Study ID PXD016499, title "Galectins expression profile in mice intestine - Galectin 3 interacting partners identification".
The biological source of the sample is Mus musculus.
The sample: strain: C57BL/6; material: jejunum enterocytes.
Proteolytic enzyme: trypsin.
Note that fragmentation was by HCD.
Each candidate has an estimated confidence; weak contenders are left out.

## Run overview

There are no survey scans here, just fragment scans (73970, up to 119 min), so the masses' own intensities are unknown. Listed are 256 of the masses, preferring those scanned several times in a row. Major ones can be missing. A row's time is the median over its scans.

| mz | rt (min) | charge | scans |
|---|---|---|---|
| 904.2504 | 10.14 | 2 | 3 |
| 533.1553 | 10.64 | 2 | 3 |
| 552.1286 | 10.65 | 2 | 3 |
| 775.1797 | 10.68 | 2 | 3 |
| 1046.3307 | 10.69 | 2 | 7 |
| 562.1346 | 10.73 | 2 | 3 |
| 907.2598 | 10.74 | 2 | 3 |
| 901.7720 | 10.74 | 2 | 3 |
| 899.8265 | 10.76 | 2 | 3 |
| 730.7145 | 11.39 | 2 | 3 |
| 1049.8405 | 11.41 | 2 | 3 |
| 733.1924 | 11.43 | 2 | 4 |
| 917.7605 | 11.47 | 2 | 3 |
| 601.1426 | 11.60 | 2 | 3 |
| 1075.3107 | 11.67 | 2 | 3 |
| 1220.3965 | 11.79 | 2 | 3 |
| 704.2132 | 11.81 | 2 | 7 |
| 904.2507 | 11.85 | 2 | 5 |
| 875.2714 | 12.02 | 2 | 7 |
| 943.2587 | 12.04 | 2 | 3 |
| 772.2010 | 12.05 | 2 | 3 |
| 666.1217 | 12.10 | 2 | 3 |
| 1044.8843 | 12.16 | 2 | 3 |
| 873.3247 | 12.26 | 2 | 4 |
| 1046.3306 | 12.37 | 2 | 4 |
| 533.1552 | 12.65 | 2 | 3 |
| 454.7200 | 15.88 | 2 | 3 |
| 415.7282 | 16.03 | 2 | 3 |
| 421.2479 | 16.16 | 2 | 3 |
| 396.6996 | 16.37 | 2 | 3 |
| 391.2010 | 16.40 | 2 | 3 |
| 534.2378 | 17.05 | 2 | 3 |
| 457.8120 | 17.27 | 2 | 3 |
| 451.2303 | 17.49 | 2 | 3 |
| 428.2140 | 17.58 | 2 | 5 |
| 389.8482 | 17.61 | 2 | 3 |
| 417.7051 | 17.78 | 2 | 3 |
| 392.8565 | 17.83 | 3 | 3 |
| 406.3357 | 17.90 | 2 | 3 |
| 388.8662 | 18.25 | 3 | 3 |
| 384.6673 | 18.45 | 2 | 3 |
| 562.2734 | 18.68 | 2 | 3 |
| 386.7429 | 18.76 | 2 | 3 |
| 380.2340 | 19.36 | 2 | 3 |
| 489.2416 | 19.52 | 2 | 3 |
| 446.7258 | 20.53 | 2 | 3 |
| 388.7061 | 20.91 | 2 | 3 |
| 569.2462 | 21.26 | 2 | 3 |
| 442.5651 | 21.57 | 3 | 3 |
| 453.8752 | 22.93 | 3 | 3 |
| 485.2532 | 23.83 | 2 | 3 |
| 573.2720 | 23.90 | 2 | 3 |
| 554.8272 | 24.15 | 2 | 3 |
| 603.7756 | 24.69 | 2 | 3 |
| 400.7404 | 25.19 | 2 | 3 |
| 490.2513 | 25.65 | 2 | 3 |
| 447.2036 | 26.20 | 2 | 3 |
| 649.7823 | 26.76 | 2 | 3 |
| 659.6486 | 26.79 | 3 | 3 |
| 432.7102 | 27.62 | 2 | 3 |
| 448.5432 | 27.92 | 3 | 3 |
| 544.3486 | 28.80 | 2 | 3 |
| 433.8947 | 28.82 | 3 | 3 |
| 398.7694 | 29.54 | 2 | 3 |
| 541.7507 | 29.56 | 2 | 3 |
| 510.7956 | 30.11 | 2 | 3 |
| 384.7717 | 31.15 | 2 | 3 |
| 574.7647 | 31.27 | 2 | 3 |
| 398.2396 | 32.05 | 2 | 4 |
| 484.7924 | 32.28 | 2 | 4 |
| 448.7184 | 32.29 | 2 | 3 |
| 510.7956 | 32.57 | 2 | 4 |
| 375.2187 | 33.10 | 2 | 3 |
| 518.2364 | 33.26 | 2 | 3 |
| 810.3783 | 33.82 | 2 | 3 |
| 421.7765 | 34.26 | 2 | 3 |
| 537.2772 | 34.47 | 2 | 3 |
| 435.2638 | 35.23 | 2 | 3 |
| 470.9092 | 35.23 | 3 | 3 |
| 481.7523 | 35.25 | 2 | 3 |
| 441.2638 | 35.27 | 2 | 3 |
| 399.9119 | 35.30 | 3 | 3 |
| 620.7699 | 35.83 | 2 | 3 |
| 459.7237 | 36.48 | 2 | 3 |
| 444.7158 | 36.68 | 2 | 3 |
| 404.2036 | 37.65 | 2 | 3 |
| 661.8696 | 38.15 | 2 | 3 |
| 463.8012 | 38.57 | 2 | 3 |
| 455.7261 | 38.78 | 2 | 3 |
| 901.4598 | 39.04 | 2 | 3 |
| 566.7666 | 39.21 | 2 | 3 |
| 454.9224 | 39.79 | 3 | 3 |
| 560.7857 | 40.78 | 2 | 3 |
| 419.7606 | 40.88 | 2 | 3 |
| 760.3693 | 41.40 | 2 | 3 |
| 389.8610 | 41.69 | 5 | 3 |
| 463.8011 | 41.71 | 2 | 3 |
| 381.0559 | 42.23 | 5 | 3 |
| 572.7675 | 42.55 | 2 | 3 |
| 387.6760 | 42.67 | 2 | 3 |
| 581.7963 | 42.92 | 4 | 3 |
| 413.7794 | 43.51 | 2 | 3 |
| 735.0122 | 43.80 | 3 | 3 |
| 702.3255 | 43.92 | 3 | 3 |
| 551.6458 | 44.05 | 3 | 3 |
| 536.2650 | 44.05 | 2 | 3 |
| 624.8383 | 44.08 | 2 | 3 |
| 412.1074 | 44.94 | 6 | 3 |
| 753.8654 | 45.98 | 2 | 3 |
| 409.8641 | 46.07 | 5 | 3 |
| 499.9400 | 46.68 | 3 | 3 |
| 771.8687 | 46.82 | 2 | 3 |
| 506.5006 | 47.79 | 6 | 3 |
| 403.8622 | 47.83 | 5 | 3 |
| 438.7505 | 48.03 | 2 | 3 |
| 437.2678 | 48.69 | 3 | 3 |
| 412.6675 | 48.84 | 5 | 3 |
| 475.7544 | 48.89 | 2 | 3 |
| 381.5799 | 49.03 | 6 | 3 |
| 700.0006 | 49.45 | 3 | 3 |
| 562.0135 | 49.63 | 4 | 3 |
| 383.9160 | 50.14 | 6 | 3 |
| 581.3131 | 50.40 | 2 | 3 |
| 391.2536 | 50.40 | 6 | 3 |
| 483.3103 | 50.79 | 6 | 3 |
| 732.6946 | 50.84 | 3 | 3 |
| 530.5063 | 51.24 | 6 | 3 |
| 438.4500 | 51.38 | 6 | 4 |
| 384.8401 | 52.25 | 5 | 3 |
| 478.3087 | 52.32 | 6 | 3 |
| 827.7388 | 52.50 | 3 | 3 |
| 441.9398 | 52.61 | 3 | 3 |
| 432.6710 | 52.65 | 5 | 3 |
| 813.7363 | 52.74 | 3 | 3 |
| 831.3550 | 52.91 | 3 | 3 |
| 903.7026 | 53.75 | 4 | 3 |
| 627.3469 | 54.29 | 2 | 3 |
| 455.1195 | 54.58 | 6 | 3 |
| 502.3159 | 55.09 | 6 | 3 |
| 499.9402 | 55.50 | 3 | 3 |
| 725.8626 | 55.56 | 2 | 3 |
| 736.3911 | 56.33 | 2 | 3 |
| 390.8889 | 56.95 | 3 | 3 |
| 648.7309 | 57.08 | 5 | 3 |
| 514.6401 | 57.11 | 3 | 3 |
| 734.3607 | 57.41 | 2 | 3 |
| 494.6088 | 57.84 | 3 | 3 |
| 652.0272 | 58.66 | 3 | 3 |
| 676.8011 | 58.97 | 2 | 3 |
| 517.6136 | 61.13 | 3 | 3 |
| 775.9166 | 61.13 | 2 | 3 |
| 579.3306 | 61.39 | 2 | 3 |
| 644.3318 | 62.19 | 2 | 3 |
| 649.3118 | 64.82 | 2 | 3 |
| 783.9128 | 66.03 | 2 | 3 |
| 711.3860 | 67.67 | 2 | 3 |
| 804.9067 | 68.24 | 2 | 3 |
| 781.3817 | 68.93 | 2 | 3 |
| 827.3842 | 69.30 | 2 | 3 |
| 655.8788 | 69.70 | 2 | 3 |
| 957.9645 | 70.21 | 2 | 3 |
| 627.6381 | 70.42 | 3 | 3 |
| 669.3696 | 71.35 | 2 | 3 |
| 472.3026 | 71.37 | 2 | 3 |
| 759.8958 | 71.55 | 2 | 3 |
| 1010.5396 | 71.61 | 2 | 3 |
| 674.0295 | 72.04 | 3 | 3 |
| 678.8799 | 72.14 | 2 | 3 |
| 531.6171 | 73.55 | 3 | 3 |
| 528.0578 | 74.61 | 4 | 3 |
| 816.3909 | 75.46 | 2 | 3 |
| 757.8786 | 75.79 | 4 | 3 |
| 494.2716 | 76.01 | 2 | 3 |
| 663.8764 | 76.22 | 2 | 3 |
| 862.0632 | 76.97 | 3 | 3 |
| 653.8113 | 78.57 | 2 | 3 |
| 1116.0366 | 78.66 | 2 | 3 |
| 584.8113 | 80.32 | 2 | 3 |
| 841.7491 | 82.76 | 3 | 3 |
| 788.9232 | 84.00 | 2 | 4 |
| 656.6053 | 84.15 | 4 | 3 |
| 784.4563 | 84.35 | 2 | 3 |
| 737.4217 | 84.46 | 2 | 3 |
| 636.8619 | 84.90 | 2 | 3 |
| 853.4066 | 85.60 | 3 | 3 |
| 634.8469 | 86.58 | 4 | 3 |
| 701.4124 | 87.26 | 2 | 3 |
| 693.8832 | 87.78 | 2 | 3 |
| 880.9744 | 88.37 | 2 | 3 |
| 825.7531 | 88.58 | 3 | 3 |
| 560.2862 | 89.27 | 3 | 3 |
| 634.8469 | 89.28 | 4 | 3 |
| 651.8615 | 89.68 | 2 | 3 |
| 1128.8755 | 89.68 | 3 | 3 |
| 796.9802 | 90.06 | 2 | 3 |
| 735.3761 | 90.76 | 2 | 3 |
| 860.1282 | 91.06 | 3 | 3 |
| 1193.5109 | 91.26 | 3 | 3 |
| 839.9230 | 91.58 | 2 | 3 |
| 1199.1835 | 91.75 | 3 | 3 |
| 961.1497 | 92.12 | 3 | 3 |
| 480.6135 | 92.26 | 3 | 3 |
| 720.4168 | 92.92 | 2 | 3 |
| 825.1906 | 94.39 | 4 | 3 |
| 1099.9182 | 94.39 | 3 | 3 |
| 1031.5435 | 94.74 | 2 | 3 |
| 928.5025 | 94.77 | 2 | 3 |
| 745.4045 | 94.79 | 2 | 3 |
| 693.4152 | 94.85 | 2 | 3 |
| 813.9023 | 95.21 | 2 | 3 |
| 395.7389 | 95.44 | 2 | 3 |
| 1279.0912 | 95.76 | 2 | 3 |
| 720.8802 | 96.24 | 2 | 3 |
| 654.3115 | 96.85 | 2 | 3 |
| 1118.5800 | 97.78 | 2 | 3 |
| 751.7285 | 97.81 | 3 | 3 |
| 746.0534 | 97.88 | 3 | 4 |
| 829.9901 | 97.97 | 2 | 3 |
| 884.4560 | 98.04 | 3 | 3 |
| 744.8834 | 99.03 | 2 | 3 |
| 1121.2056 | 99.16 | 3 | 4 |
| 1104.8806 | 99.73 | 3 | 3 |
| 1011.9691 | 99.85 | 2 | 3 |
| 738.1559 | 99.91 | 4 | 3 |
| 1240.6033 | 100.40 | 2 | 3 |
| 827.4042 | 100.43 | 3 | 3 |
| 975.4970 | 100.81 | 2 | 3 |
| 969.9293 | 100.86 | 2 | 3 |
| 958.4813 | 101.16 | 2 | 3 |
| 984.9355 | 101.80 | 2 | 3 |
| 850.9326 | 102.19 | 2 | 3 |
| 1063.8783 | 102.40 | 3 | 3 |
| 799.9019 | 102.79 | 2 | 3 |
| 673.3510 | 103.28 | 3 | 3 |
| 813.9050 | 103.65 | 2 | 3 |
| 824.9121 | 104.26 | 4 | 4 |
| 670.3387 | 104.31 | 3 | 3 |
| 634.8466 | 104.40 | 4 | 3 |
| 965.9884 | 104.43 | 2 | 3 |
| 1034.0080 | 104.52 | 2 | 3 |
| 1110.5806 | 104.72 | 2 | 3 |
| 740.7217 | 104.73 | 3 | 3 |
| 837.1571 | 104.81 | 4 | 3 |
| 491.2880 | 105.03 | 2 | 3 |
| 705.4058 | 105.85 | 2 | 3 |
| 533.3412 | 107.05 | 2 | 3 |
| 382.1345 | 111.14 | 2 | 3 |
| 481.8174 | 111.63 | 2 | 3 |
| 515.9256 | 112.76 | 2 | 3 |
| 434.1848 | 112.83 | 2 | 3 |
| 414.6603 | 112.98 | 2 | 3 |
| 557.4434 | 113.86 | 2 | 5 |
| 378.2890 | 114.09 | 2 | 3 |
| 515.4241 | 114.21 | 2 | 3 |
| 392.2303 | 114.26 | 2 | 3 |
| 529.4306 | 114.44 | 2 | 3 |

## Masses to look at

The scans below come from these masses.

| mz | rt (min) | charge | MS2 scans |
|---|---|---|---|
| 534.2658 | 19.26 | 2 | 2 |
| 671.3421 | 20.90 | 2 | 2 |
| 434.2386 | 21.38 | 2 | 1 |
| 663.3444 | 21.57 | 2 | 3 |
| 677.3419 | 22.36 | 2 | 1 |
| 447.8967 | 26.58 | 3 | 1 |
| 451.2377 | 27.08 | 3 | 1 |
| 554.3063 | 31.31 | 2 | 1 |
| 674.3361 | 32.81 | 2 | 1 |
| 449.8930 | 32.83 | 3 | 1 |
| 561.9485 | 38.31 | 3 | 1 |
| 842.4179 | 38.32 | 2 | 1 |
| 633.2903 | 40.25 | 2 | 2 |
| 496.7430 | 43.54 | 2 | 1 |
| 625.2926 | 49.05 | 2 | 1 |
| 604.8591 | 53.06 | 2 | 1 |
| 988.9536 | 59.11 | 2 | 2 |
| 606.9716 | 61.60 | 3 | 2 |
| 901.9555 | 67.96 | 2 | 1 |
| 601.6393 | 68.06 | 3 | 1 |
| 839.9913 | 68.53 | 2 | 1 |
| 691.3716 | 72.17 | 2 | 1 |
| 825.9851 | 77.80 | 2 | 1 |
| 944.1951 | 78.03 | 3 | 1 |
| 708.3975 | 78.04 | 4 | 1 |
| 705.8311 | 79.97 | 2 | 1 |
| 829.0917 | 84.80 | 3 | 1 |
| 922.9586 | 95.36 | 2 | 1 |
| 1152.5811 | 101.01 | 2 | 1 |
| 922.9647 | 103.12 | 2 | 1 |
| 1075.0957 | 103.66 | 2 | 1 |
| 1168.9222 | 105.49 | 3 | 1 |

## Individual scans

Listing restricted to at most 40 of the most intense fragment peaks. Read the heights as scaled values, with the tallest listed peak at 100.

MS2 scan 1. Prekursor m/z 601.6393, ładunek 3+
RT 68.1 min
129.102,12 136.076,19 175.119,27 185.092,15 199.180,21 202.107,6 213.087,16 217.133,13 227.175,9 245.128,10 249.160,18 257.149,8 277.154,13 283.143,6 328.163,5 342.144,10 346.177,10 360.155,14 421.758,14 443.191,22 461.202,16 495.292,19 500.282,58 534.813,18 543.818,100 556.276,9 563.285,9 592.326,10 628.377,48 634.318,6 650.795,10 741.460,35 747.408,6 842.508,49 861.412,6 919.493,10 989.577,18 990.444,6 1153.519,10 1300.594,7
What each peak is: y7 861.41, y8 +E 990.44, y9 +Y 1153.52, y10 +F 1300.59, y10^2 650.80, b2 +IL 227.18, y1-18 129.10, a2 199.18, imm(Y) 136.08
Suggested sequence: ILYLFYEDMKENPK (probable)

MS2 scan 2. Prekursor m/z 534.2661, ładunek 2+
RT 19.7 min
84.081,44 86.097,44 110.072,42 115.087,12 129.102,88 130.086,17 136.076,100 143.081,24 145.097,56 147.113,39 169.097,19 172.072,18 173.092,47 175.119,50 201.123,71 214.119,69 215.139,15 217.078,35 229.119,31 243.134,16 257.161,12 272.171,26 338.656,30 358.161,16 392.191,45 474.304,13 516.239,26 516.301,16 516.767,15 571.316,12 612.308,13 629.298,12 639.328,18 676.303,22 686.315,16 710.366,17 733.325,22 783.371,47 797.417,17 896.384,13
What each peak is: y1 +R 175.12, y5 639.33, y6 +A 710.37, b2 +DL 229.12, b3 +E 358.16, a2 201.12, imm(L/I) 86.10, imm(H) 110.07
Suggested sequence: DLEAAQQHR (confident)

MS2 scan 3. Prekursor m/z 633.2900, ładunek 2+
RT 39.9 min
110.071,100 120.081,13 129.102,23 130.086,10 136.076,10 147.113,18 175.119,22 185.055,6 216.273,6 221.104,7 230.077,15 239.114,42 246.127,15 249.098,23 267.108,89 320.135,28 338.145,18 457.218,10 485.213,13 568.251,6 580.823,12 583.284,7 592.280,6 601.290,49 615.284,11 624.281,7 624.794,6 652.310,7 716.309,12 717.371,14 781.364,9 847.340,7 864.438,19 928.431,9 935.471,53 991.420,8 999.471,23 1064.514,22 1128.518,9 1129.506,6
What each peak is: y1 +R 175.12, y7 781.36, y8 +F 928.43, y9 +A 999.47, y10 +E 1128.52, b2 +HE 267.11, b3 +A 338.15, b4 +F 485.21, y7-64 717.37, y8-64 864.44, y9-64 935.47, y10-64 1064.51, b2-18 249.10, b3-18 320.14, b5-64 568.25, a2 239.11, a4 457.22, precursor-64^2 601.29, precursor-18^2 624.28, imm(H) 110.07, imm(F) 120.08
Suggested sequence: HEAFM[Oxidation]PFSAGR (confident)

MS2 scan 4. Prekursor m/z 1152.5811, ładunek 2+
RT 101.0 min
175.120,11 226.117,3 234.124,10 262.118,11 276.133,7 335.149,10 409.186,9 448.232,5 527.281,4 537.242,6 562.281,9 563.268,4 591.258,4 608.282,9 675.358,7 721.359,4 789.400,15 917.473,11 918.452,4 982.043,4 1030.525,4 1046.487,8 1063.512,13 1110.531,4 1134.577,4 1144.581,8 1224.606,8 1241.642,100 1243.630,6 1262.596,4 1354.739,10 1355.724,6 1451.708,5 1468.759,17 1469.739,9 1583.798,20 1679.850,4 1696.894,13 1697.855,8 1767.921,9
What each peak is: y1 +R 175.12, y2 +C[Carbamidomethyl] 335.15, y3 +I 448.23, y4 +N 562.28, y5 +L 675.36, y6 +N 789.40, y7 +Q 917.47, y9 +NL 1144.58, y10 +P 1241.64, y11 +L 1354.74, y12 +N 1468.76, y13 +D 1583.80, y14 +L 1696.89, y15 +A 1767.92, b2 +NF 262.12, b3 +F 409.19, b4 +Q 537.24, b5 +A 608.28, b6 +L 721.36, b9 +DNL 1063.51, y10-17 1224.61, y14-17 1679.85, b5-17 591.26, b9-17 1046.49, a2 234.12, internal FQ 276.13
Suggested sequence: NFFQALDNLPNLQNLNIC[Carbamidomethyl]R (confident)

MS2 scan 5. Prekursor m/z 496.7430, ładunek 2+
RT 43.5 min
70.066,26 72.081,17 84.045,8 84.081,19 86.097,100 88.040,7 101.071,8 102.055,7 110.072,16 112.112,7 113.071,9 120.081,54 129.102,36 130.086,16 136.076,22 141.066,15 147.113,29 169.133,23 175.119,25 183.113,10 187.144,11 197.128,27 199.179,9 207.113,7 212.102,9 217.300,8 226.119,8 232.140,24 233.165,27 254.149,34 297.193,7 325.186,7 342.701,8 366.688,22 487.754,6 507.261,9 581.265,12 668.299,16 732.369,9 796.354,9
What each peak is: y1 +R 175.12, y2 +G 232.14, y5 +SFD 581.27, y6 +S 668.30, y8 +GA 796.35, b2 +[Delta:H(2)C(2)]-LG 197.13, b3 +G 254.15, b4 +A 325.19, a1 112.11, a2 169.13, a4 297.19, imm(L/I) 86.10, imm(D) 88.04, imm(F) 120.08
Suggested sequence: [Delta:H(2)C(2)]-LGGASSFDGR (probable)

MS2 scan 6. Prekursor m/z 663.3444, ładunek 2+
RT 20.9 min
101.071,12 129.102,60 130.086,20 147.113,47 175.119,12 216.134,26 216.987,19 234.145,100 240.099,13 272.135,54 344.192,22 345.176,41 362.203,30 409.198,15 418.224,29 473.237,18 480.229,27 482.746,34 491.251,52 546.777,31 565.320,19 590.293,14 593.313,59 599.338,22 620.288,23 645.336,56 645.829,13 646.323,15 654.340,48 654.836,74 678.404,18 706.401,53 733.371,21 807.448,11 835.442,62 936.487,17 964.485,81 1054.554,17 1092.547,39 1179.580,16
What each peak is: y1 +K 147.11, y2 +S 234.15, y3 +Q 362.20, y4 +E 491.25, y5 +E 620.29, y6 +L 733.37, y9 +HAL 1054.55, b2 +RD 272.14, b3 +H 409.20, b4 +A 480.23, b5 +L 593.31, b6 +L 706.40, b7 +E 835.44, b7^2 418.22, b8 +E 964.49, b8^2 482.75, b9 +Q 1092.55, b9^2 546.78, b10 +S 1179.58, b10^2 590.29, y1-18 129.10, y1-17 130.09, y2-18 216.13, y3-18 344.19, y3-17 345.18, y4-18 473.24, a5 565.32, a6 678.40, a7 807.45, a8 936.49, precursor-18^2 654.34, precursor-17^2 654.84, imm(Q) 101.07
Suggested sequence: RDHALLEEQSK (confident)

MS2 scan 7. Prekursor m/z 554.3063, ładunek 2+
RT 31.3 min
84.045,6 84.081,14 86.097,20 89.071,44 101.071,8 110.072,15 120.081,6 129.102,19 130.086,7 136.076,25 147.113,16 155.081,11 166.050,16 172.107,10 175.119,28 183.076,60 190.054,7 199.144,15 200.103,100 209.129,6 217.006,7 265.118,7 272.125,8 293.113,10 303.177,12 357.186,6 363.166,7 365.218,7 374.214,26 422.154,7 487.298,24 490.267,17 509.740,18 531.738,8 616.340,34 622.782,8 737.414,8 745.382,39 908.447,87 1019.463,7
What each peak is: y1 +K 147.11, y6 737.41, b3 +GDV 272.13, y1-18 129.10, y1-17 130.09, imm(E-18) 84.05, imm(K-17) 84.08, imm(F) 120.08
Suggested sequence: GDVVFKESVK (probable)

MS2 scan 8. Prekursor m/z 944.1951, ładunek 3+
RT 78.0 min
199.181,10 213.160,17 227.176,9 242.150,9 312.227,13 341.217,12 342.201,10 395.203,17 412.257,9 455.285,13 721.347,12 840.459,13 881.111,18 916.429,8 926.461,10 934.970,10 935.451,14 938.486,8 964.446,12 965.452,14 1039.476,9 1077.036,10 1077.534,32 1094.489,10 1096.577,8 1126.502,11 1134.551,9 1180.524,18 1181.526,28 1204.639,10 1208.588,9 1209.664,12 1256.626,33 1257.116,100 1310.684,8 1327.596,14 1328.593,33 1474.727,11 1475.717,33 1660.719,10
What each peak is: y7 840.46, y9 +QQ 1096.58, y10 +I 1209.66, b2 +IV 213.16, b3 +V 312.23
Suggested sequence: IVVLEQKEQELQAIIQQHSIDLQK (possible)

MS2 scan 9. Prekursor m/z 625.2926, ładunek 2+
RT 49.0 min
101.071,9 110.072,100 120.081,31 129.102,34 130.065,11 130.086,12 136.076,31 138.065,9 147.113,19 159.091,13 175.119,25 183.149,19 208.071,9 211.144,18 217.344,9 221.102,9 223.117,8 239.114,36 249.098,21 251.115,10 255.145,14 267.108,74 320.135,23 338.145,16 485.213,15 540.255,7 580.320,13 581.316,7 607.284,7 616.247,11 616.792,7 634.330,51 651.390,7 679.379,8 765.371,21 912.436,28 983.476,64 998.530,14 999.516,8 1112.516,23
Compared with scan 3, the neutral mass is about 15.99 Da lighter. Recurring here: that scan's b2, b3, b4 and y1. Shifted by that mass: scan 3's y7 to 765.37, y8 to 912.44, y9 to 983.48, y10 to 1112.52.
What each peak is: y1 +R 175.12, y6 634.33, y7 +M 765.37, y8 +F 912.44, y9 +A 983.48, y10 +E 1112.52, b2 +HE 267.11, b3 +A 338.15, b4 +F 485.21, b2-18 249.10, b3-18 320.14, a2 239.11, imm(H) 110.07, imm(F) 120.08
Suggested sequence: HEAFMPFSAGR (confident)

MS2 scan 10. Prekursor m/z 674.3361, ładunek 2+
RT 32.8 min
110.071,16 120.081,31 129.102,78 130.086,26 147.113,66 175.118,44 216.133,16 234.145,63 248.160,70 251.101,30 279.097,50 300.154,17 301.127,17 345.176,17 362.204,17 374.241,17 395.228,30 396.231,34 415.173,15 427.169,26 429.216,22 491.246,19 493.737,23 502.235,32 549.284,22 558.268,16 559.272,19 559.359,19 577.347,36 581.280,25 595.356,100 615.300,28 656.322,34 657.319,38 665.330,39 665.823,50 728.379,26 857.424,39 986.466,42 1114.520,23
Relative to scan 6, this peptide measures about 21.98 Da heavier. Recurring here: that scan's y1, y2, y3 and y4. Shifted by that mass, divided by the ion's charge: that scan's b5 to 615.30, b6 to 728.38, b7 to 857.42, b7^2 to 429.22, b8 to 986.47.
What each peak is: y1 +K 147.11, y2 +S 234.15, y3 +Q 362.20, y4 +E 491.25, b5 615.30, b6 +L 728.38, b7 +E 857.42, b7^2 429.22, b8 +E 986.47, b8^2 493.74, b9 +Q 1114.52, y1-18 129.10, y1-17 130.09, y2-18 216.13, y3-17 345.18, precursor-18^2 665.33, precursor-17^2 665.82, imm(H) 110.07
Suggested sequence: RDHALLEEQSK + a sodium ion in place of a proton (+21.982 Da) (site open) (probable)

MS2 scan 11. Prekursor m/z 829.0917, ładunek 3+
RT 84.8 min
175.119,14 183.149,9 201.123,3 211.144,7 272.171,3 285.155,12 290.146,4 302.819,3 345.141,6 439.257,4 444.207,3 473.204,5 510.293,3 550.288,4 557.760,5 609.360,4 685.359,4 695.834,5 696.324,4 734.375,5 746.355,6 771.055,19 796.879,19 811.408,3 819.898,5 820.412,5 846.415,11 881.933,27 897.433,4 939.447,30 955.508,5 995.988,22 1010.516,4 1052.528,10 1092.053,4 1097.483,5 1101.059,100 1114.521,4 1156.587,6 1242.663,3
What each peak is: y1 +R 175.12, y2 +D 290.15, y9 1114.52, y9^2 557.76, y11^2 +YL 695.83, y12^2 +T 746.36, y13^2 +T 796.88, y14^2 +V 846.42, y15^2 +A 881.93, y16^2 +D 939.45, y17^2 +L 995.99, y18^2 +L 1052.53, y19^2 +P 1101.06, y19^3 734.38, b3 +GVQ 285.16, y9-17 1097.48, y19-18^2 1092.05, internal PL-28 183.15, internal VT 201.12, internal PL 211.14, internal PLLD 439.26, internal PLLDA 510.29, internal PLLDAV 609.36
Suggested sequence: GVQPLLDAVTTYLPSPEEREDR (confident)
Apparently also in the isolation window: GTADVFC[Carbamidomethyl]INTYTSVFAQHVTPR (3+, m/z 828.74): y2 272.17, b4 345.14, b5 444.21, y8 955.51, y11 1242.66

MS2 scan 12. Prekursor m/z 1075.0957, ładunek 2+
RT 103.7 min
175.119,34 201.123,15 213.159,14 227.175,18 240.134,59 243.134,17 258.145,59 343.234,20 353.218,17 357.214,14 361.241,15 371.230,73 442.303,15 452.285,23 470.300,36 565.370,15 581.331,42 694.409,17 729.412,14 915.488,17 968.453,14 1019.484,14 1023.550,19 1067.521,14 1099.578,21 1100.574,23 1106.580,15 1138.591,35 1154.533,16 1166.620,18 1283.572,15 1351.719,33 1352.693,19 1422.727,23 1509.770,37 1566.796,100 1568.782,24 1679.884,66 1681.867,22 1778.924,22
What each peak is: y3 +LTK 361.24, y5 +GY 581.33, y6 +L 694.41, y10 1138.59, y12 +NV 1351.72, y13 +A 1422.73, y14 +S 1509.77, y15 +G 1566.80, y16 +L 1679.88, y17 +V 1778.92, b3 +GSL 258.15, b4 +L 371.23, b5 +V 470.30, y3-18 343.23, b3-18 240.13, b4-18 353.22, b5-18 452.29, b6-18 565.37, a5 442.30, internal SL 201.12, internal LV 213.16, internal LL 227.18, internal VLGS 357.21
Suggested sequence: GSLLVLGSANVDESLLGYLTK (confident)

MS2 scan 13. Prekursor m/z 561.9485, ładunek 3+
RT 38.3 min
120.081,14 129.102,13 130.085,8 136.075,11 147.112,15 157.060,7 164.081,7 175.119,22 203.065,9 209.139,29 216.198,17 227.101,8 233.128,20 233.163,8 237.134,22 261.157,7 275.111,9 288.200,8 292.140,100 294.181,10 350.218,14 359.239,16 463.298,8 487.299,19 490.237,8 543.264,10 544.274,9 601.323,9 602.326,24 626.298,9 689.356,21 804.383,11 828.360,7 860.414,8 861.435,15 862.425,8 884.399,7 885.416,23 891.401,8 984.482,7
What each peak is: y1 +R 175.12, y2 +I 288.20, y3 +A 359.24, y4 +Q 487.30, y5 +D 602.33, y6 +S 689.36, y7 +D 804.38, b3 +VIH 350.22, b4 +L 463.30
Suggested sequence: VIHLGEGSSDSDQAIR (confident)

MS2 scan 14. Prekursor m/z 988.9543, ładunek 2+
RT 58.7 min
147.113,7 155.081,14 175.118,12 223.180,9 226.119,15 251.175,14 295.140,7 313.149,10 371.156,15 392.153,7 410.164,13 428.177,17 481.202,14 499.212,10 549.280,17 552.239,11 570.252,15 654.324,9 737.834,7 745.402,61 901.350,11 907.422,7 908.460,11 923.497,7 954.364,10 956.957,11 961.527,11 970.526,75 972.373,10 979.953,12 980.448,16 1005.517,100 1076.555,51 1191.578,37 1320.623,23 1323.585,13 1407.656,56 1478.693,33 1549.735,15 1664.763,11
What each peak is: y1 +R 175.12, y4 +C[Carbamidomethyl]TL 549.28, y6 +PV 745.40, y7 +Y 908.46, y8 +P 1005.52, y9 +A 1076.56, y10 +D 1191.58, y11 +E 1320.62, y12 +S 1407.66, y13 +A 1478.69, y14 +A 1549.74, y15 +D 1664.76, b2 +GP 155.08, b3 +A 226.12, b4 +S 313.15, b5 +D 428.18, b6 +A 499.21, b7 +A 570.25, b10 +SED 901.35, b4-18 295.14, b5-18 410.16, b6-18 481.20, b7-18 552.24, precursor-18^2 979.95, precursor-17^2 980.45, internal PASD 371.16
Suggested sequence: GPASDAASEDAPYPVC[Carbamidomethyl]TLR (confident)

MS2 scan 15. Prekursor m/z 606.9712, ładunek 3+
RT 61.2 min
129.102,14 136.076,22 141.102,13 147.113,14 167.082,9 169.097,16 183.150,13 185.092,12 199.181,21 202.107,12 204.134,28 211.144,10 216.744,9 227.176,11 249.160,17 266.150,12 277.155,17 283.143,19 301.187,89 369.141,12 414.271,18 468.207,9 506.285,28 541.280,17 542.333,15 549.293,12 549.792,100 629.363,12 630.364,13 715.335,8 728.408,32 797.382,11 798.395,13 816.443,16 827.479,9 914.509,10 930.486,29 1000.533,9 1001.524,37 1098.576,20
What each peak is: y1 +K 147.11, y11^2 715.34, b2 +IL 227.18, y1-18 129.10, a2 199.18, imm(Y) 136.08
Suggested sequence: ILYLFYEDM[Oxidation]KENPK (possible)
Apparently also in the isolation window: DSPSVWAAVPGK (2+, m/z 607.32): y2 204.13, y3 301.19, y6 542.33, y7 728.41, y8 827.48, y9 914.51

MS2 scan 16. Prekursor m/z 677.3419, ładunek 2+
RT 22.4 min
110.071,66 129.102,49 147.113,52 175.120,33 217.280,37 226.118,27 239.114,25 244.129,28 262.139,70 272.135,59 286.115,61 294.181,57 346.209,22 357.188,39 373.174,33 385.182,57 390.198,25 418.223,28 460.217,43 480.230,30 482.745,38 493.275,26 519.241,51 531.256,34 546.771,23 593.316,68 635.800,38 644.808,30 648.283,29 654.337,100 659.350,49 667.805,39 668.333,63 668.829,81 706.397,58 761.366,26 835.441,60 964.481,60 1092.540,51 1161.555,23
Compared with scan 6, the neutral mass is about 28.00 Da heavier. The peaks in common include that scan's b6, b7, b7^2, b8, b8^2, b9, b9^2 and y1. Shifted by that mass: that scan's y2 to 262.14, y3 to 390.20, y4 to 519.24, y5 to 648.28, y6 to 761.37.
What each peak is: y1 +K 147.11, y2 +S[Formyl] 262.14, y3 +Q 390.20, y4 +E 519.24, y5 +E 648.28, y6 +L 761.37, b2 +RD 272.14, b4 +HA 480.23, b5 +L 593.32, b6 +L 706.40, b7 +E 835.44, b7^2 418.22, b8 +E 964.48, b8^2 482.75, b9 +Q 1092.54, b9^2 546.77, y1-18 129.10, y2-18 244.13, y3-17 373.17, precursor-18^2 668.33, precursor-17^2 668.83, imm(H) 110.07
Suggested sequence: RDHALLEEQS[Formyl]K (probable)

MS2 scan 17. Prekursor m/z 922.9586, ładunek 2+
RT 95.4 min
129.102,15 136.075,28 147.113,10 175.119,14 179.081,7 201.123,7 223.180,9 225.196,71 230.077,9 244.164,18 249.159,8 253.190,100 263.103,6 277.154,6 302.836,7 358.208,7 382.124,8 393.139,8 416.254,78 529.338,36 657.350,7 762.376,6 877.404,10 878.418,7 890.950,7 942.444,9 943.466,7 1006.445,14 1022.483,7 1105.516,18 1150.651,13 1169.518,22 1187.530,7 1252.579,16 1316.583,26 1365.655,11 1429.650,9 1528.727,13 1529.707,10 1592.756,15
What each peak is: y1 +K 147.11, y2 +P 244.16, y3 +N 358.21, y6 +M[Oxidation]KE 762.38, y7 +D 877.40, y8 +E 1006.45, y9 +Y 1169.52, y10 +F 1316.58, y11 +L 1429.65, y12 +Y 1592.76, b2 +[Delta:H(2)C(2)]-IL 253.19, b3 +Y 416.25, b4 +L 529.34, y1-18 129.10, y9-64 1105.52, y10-64 1252.58, y12-64 1528.73, a2 225.20, internal LY-28 249.16, internal LY 277.15, imm(Y) 136.08
Suggested sequence: [Delta:H(2)C(2)]-ILYLFYEDM[Oxidation]KENPK (probable)

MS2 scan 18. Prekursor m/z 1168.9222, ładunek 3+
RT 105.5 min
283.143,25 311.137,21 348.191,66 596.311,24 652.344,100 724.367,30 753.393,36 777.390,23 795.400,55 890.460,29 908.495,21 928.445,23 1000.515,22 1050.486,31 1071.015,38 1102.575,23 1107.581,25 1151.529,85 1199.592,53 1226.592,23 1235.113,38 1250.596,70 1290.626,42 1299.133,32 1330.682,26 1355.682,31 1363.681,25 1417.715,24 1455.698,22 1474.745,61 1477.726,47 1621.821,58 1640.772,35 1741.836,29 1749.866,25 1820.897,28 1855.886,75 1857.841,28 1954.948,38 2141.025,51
What each peak is: y6 652.34, y7 +T 753.39, y8 +H 890.46, y9 +C[Carbamidomethyl] 1050.49, y10 +T 1151.53, y11 +V 1250.60, y12 +I 1363.68, y13 +N 1477.73, y14 +Y 1640.77, y15 +T 1741.84, y16 +N 1855.89, y16^2 928.45, y17 +V 1954.95, y18 +W 2141.03, y18^2 1071.02, y21^2 +GTV 1199.59, y22^2 +A 1235.11, y23^2 +Q 1299.13, y24^2 +L 1355.68, b3 +AIY 348.19, b5 +FT 596.31, b6 +Q 724.37, b7 +A 795.40, b8 +L 908.50, b10 +QA 1107.58, y22-17^2 1226.59, y23-17^2 1290.63, b7-18 777.39, internal YF-28 283.14, internal YF 311.14
Suggested sequence: AIYFTQALQAGTVWVNTYNIVTC[Carbamidomethyl]HTPFGGFK (confident)

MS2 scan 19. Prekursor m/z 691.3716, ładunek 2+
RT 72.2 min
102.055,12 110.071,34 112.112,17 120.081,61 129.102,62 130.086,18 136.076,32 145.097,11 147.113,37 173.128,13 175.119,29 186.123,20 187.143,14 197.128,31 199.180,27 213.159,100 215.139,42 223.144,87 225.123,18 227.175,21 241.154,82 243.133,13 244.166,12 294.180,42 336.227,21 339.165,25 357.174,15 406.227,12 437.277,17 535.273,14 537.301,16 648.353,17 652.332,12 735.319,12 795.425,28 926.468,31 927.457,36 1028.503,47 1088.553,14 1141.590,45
What each peak is: y1 +K 147.11, y2 +F 294.18, y4 +KD 537.30, y5 +D 652.33, y7 +FQ 927.46, y8 +T 1028.50, y9 +I 1141.59, b2 +[Delta:H(2)C(2)]-IT 241.15, b9 1088.55, y1-18 129.10, y1-17 130.09, b2-18 223.14, b3-18 336.23, b4-18 437.28, a1 112.11, a2 213.16, internal TI-28 187.14, internal TI-18 197.13, internal TI 215.14, imm(F) 120.08
Suggested sequence: [Delta:H(2)C(2)]-ITITFQDKDFK (likely)

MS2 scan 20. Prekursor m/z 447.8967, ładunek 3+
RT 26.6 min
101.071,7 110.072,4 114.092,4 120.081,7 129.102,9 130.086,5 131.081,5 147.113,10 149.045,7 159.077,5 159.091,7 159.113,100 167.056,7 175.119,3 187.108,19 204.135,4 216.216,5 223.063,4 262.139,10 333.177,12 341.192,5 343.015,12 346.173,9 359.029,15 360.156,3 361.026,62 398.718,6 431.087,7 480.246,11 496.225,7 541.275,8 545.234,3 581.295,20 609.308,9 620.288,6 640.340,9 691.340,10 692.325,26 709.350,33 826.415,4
What each peak is: y1 +K 147.11, y5 620.29, b4 496.23, b5 +L 609.31, y1-18 129.10, y1-17 130.09, imm(Q) 101.07, imm(H) 110.07
Suggested sequence: RDH[Oxidation]ALLEEQSK (unlikely)

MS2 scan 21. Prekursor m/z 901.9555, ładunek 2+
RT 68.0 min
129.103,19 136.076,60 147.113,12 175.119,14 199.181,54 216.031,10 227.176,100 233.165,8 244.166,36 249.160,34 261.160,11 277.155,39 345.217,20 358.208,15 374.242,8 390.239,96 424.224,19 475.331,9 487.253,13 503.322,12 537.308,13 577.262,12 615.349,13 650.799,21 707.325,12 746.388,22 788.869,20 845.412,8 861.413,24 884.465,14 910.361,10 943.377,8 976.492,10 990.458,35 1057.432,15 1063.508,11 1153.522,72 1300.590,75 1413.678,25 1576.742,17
The same neutral mass as scan 1, in a different charge state and at about the same time. The peaks in common include scan 1's b2, y7, y8, y9, y10 and y10^2.
What each peak is: y1 +K 147.11, y2 +P 244.17, y3 +N 358.21, y4 +E 487.25, y5 +K 615.35, y6 +M 746.39, y7 +D 861.41, y8 +E 990.46, y9 +Y 1153.52, y9^2 577.26, y10 +F 1300.59, y10^2 650.80, y11 +L 1413.68, y12 +Y 1576.74, y12^2 788.87, y13^2 +L 845.41, b2 +IL 227.18, b3 +Y 390.24, b4 +L 503.32, y1-18 129.10, a2 199.18, a4 475.33, internal LF-28 233.17, internal LY-28 249.16, internal LF 261.16, internal LY 277.16, internal YLF 424.22, internal LYLF 537.31, imm(Y) 136.08
Suggested sequence: ILYLFYEDMKENPK (confident)

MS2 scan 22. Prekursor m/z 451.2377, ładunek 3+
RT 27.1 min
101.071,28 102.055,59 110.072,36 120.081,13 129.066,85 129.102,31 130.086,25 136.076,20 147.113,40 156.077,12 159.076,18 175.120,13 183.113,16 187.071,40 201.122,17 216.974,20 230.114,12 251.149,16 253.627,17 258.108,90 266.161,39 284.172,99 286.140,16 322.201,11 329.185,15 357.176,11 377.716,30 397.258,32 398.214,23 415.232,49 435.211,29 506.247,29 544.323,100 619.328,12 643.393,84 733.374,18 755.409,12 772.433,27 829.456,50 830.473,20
What each peak is: no assignments
Suggested sequence: no peptide assigned

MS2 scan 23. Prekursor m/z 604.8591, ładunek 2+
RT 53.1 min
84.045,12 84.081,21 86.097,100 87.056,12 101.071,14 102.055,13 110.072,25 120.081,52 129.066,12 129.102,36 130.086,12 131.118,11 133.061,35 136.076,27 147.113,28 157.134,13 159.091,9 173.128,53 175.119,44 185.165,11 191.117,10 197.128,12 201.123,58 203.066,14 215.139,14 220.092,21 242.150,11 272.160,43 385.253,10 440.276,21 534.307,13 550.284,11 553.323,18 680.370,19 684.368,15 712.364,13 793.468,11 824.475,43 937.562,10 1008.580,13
What each peak is: y1 +R 175.12, y5 553.32, y8 +GTI 824.48, y9 +I 937.56, y10 +A 1008.58, b2 +SL 201.12, b3 +A 272.16, a2 173.13, internal TI-18 197.13, internal TI 215.14, internal AIG 242.15, imm(L/I) 86.10, imm(H) 110.07
Suggested sequence: SLAIGTIIGHAR (likely)

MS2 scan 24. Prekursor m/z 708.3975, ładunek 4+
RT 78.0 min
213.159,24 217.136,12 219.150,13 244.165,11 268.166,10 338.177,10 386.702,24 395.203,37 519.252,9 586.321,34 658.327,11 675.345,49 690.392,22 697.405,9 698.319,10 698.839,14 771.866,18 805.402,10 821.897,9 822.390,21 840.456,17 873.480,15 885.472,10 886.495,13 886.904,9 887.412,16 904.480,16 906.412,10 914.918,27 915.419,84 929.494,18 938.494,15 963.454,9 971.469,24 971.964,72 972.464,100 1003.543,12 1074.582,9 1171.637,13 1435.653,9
What each peak is: y7 840.46, y12^2 697.41, y22^3 873.48, b2 +IV 213.16
Suggested sequence: IVVLEQKEQELQAIIQQHSIDLQK (possible)

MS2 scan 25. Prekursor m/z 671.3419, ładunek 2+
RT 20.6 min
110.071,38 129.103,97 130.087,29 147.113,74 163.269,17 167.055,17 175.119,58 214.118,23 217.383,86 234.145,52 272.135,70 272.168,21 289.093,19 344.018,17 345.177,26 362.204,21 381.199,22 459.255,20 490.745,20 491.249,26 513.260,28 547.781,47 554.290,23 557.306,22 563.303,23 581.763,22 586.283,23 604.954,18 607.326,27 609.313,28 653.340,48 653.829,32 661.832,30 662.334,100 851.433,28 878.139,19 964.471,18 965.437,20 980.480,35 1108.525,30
Relative to scan 6, the neutral mass is about 16.00 Da heavier. The peaks in common include scan 6's b2, y1, y2, y3 and y4. Shifted by that mass, divided by the ion's charge: that scan's b5 to 609.31, b7 to 851.43, b8 to 980.48, b8^2 to 490.75, b9 to 1108.53.
What each peak is: y1 +K 147.11, y2 +S 234.15, y3 +Q 362.20, y4 +E 491.25, y8^2 459.26, b2 +RD 272.14, b5 +H[Oxidation]AL 609.31, b7 +LE 851.43, b8 +E 980.48, b8^2 490.75, b9 +Q 1108.53, y1-18 129.10, y1-17 130.09, y3-17 345.18, precursor-18^2 662.33, imm(H) 110.07
Suggested sequence: RDH[Oxidation]ALLEEQSK (probable)

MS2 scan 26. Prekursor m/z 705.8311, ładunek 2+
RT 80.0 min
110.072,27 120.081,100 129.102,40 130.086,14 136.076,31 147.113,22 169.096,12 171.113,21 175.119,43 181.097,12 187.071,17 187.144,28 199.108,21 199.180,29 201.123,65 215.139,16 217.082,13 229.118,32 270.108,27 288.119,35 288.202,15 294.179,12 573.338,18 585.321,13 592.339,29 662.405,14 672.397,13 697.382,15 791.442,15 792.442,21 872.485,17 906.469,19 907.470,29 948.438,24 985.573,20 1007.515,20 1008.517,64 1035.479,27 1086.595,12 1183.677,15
What each peak is: y1 +K 147.11, y8 948.44, y9 +S 1035.48, b2 +DL 229.12, y1-18 129.10, y1-17 130.09, a2 201.12, imm(H) 110.07, imm(F) 120.08
Suggested sequence: DLFSDGH[Oxidation]SEFLK (unlikely)

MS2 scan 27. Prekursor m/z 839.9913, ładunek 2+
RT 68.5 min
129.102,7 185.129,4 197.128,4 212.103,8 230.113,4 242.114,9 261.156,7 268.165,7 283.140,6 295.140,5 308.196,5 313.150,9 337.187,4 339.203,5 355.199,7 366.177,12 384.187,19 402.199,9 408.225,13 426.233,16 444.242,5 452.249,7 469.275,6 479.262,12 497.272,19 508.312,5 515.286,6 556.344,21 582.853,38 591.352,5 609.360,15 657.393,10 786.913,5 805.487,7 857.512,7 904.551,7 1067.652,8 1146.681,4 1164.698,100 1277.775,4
What each peak is: y2 +NK 261.16, y5 +PVV 556.34, y6 +T 657.39, y8 +TV 857.51, y10 +PI 1067.65, y11 +P 1164.70, y11^2 582.85, y12 +L 1277.78, b3 +AAS 230.11, b5 +AT 402.20, b6 +L 515.29, y1-18 129.10, y11-18 1146.68, b3-18 212.10, b4-18 283.14, b5-18 384.19, b6-18 497.27, internal PV 197.13, internal LPP 308.20, internal PPITV 508.31, internal PPITVT 609.36
Suggested sequence: AASATLPPITVTPVVNK (confident)

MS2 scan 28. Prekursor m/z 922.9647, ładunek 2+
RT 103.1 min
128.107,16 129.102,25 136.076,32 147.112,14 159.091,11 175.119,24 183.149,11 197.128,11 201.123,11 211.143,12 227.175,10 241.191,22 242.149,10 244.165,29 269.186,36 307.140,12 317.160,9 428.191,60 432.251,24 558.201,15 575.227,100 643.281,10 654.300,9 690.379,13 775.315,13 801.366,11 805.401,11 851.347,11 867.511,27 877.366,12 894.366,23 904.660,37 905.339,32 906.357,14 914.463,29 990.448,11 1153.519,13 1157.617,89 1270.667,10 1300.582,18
Against scan 21, the neutral mass is about 42.02 Da heavier. The peaks in common include that scan's y1, y2, y8, y9 and y10. Shifted by that mass: scan 21's b2 to 269.19, b3 to 432.25.
What each peak is: y1 +K 147.11, y2 +P 244.17, y8 990.45, y9 +Y 1153.52, y10 +F 1300.58, b2 +[Acetyl]-IL 269.19, b3 +Y 432.25, b12^2 801.37, y1-18 129.10, a1 128.11, a2 241.19, precursor-17^2 914.46, imm(Y) 136.08
Suggested sequence: [Acetyl]-ILYLFYEDMKENPK (likely)

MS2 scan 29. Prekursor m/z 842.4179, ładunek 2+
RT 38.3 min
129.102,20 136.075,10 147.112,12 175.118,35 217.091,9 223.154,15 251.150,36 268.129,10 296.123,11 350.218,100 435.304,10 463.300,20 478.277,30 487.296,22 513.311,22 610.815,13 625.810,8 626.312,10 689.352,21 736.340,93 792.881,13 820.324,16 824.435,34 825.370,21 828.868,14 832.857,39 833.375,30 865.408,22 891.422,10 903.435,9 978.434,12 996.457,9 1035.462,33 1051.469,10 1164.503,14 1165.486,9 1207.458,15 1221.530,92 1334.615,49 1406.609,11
The same neutral mass as scan 13, in a different charge state and at about the same time. Shared peaks include that scan's b3, b4, y1, y4 and y6.
What each peak is: y1 +R 175.12, y4 +QAI 487.30, y6 +SD 689.35, y8 +SD 891.42, y9 +S 978.43, y10 +G 1035.46, y11 +E 1164.50, y12 +G 1221.53, y13 +L 1334.62, y14^2 +H 736.34, y15^2 +I 792.88, b3 +VIH 350.22, b4 +L 463.30, a4 435.30, internal IH-28 223.15, internal IH 251.15
Suggested sequence: VIHLGEGSSDSDQAIR (confident)

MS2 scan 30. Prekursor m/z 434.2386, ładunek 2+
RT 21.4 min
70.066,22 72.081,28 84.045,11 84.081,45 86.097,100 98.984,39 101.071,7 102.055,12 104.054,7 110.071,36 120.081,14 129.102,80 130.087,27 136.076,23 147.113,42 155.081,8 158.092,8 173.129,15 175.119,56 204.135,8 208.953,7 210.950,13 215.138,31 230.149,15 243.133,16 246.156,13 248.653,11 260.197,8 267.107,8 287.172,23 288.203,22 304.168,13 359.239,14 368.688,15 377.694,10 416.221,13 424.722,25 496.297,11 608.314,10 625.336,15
What each peak is: y1 +R 175.12, y2 +A 246.16, y3 +L 359.24, y4 +H 496.30, y4^2 248.65, y5 +E 625.34, y6^2 +E 377.69, b2 +IE 243.13, y1-17 158.09, y5-17 608.31, y5-18^2 304.17, y6-18^2 368.69, a2 215.14, internal EH 267.11, imm(E-18) 84.05, imm(L/I) 86.10, imm(E) 102.06, imm(H) 110.07
Suggested sequence: IEEHLAR (confident)

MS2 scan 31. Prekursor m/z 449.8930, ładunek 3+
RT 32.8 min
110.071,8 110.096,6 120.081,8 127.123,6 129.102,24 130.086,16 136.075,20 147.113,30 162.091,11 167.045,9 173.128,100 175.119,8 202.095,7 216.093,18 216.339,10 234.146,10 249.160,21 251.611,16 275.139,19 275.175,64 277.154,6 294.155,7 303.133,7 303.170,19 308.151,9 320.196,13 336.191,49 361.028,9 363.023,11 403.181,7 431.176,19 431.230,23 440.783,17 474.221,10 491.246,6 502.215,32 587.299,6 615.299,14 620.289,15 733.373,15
The same neutral mass as scan 10, in a different charge state and at about the same time. Shared peaks include that scan's b5, y1, y2 and y4.
What each peak is: y1 +K 147.11, y2 +S 234.15, y4 +EQ 491.25, y5 +E 620.29, y6 +L 733.37, b3 +RD[Cation:Na]H 431.18, b3^2 216.09, b4 +A 502.22, b4^2 251.61, b5 +L 615.30, b5^2 308.15, y1-18 129.10, y1-17 130.09, y4-17 474.22, a3 403.18, a5 587.30, imm(H) 110.07
Suggested sequence: RDHALLEEQSK plus a sodium ion in place of a proton (+21.982 Da), site not determined (probable)

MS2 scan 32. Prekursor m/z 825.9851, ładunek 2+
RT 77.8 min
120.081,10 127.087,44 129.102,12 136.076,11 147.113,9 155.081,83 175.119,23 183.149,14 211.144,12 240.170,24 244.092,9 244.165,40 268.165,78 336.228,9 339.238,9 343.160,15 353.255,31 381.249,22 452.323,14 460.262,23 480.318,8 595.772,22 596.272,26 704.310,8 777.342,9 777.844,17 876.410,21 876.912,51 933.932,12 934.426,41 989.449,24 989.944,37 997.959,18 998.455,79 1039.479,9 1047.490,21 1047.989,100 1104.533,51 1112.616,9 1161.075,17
What each peak is: y1 +K 147.11, y2 +P 244.17, b10 1112.62, y1-18 129.10, imm(F) 120.08, imm(Y) 136.08
Suggested sequence: KGIFVIGFSYPVVPK (possible)

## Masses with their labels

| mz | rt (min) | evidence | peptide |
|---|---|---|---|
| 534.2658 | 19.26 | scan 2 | DLEAAQQHR |
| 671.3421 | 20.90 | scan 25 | RDH[Oxidation]ALLEEQSK |
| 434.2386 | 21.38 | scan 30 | IEEHLAR |
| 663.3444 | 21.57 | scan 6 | RDHALLEEQSK |
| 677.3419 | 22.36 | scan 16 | RDHALLEEQS[Formyl]K |
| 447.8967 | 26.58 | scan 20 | RDH[Oxidation]ALLEEQSK (only a guess) |
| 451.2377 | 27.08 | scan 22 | unassigned |
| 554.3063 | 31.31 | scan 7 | GDVVFKESVK |
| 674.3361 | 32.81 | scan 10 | RDHALLEEQSK plus a sodium ion in place of a proton (+21.982 Da), site not determined |
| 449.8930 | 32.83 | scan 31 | RDHALLEEQSK and a sodium ion in place of a proton (+21.982 Da), position not fixed by the fragments |
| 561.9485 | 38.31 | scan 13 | VIHLGEGSSDSDQAIR |
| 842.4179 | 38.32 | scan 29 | VIHLGEGSSDSDQAIR |
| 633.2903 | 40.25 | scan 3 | HEAFM[Oxidation]PFSAGR |
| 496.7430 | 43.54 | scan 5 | [Delta:H(2)C(2)]-LGGASSFDGR |
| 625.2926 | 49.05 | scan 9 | HEAFMPFSAGR |
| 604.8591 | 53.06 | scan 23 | SLAIGTIIGHAR (uncertain) |
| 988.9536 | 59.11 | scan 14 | GPASDAASEDAPYPVC[Carbamidomethyl]TLR |
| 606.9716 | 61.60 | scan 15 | ILYLFYEDM[Oxidation]KENPK (uncertain) |
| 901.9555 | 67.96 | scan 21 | ILYLFYEDMKENPK |
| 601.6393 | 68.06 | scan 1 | ILYLFYEDMKENPK |
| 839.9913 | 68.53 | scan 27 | AASATLPPITVTPVVNK |
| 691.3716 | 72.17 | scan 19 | [Delta:H(2)C(2)]-ITITFQDKDFK (uncertain) |
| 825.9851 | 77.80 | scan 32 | KGIFVIGFSYPVVPK (uncertain) |
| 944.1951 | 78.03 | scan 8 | IVVLEQKEQELQAIIQQHSIDLQK (uncertain) |
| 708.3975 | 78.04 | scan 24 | IVVLEQKEQELQAIIQQHSIDLQK (uncertain) |
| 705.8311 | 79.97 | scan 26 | DLFSDGH[Oxidation]SEFLK (only a guess) |
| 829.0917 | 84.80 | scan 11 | GVQPLLDAVTTYLPSPEEREDR |
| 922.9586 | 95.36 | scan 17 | [Delta:H(2)C(2)]-ILYLFYEDM[Oxidation]KENPK |
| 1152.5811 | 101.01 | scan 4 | NFFQALDNLPNLQNLNIC[Carbamidomethyl]R |
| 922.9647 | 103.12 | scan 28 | [Acetyl]-ILYLFYEDMKENPK (uncertain) |
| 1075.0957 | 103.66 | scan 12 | GSLLVLGSANVDESLLGYLTK |
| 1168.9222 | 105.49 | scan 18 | AIYFTQALQAGTVWVNTYNIVTC[Carbamidomethyl]HTPFGGFK |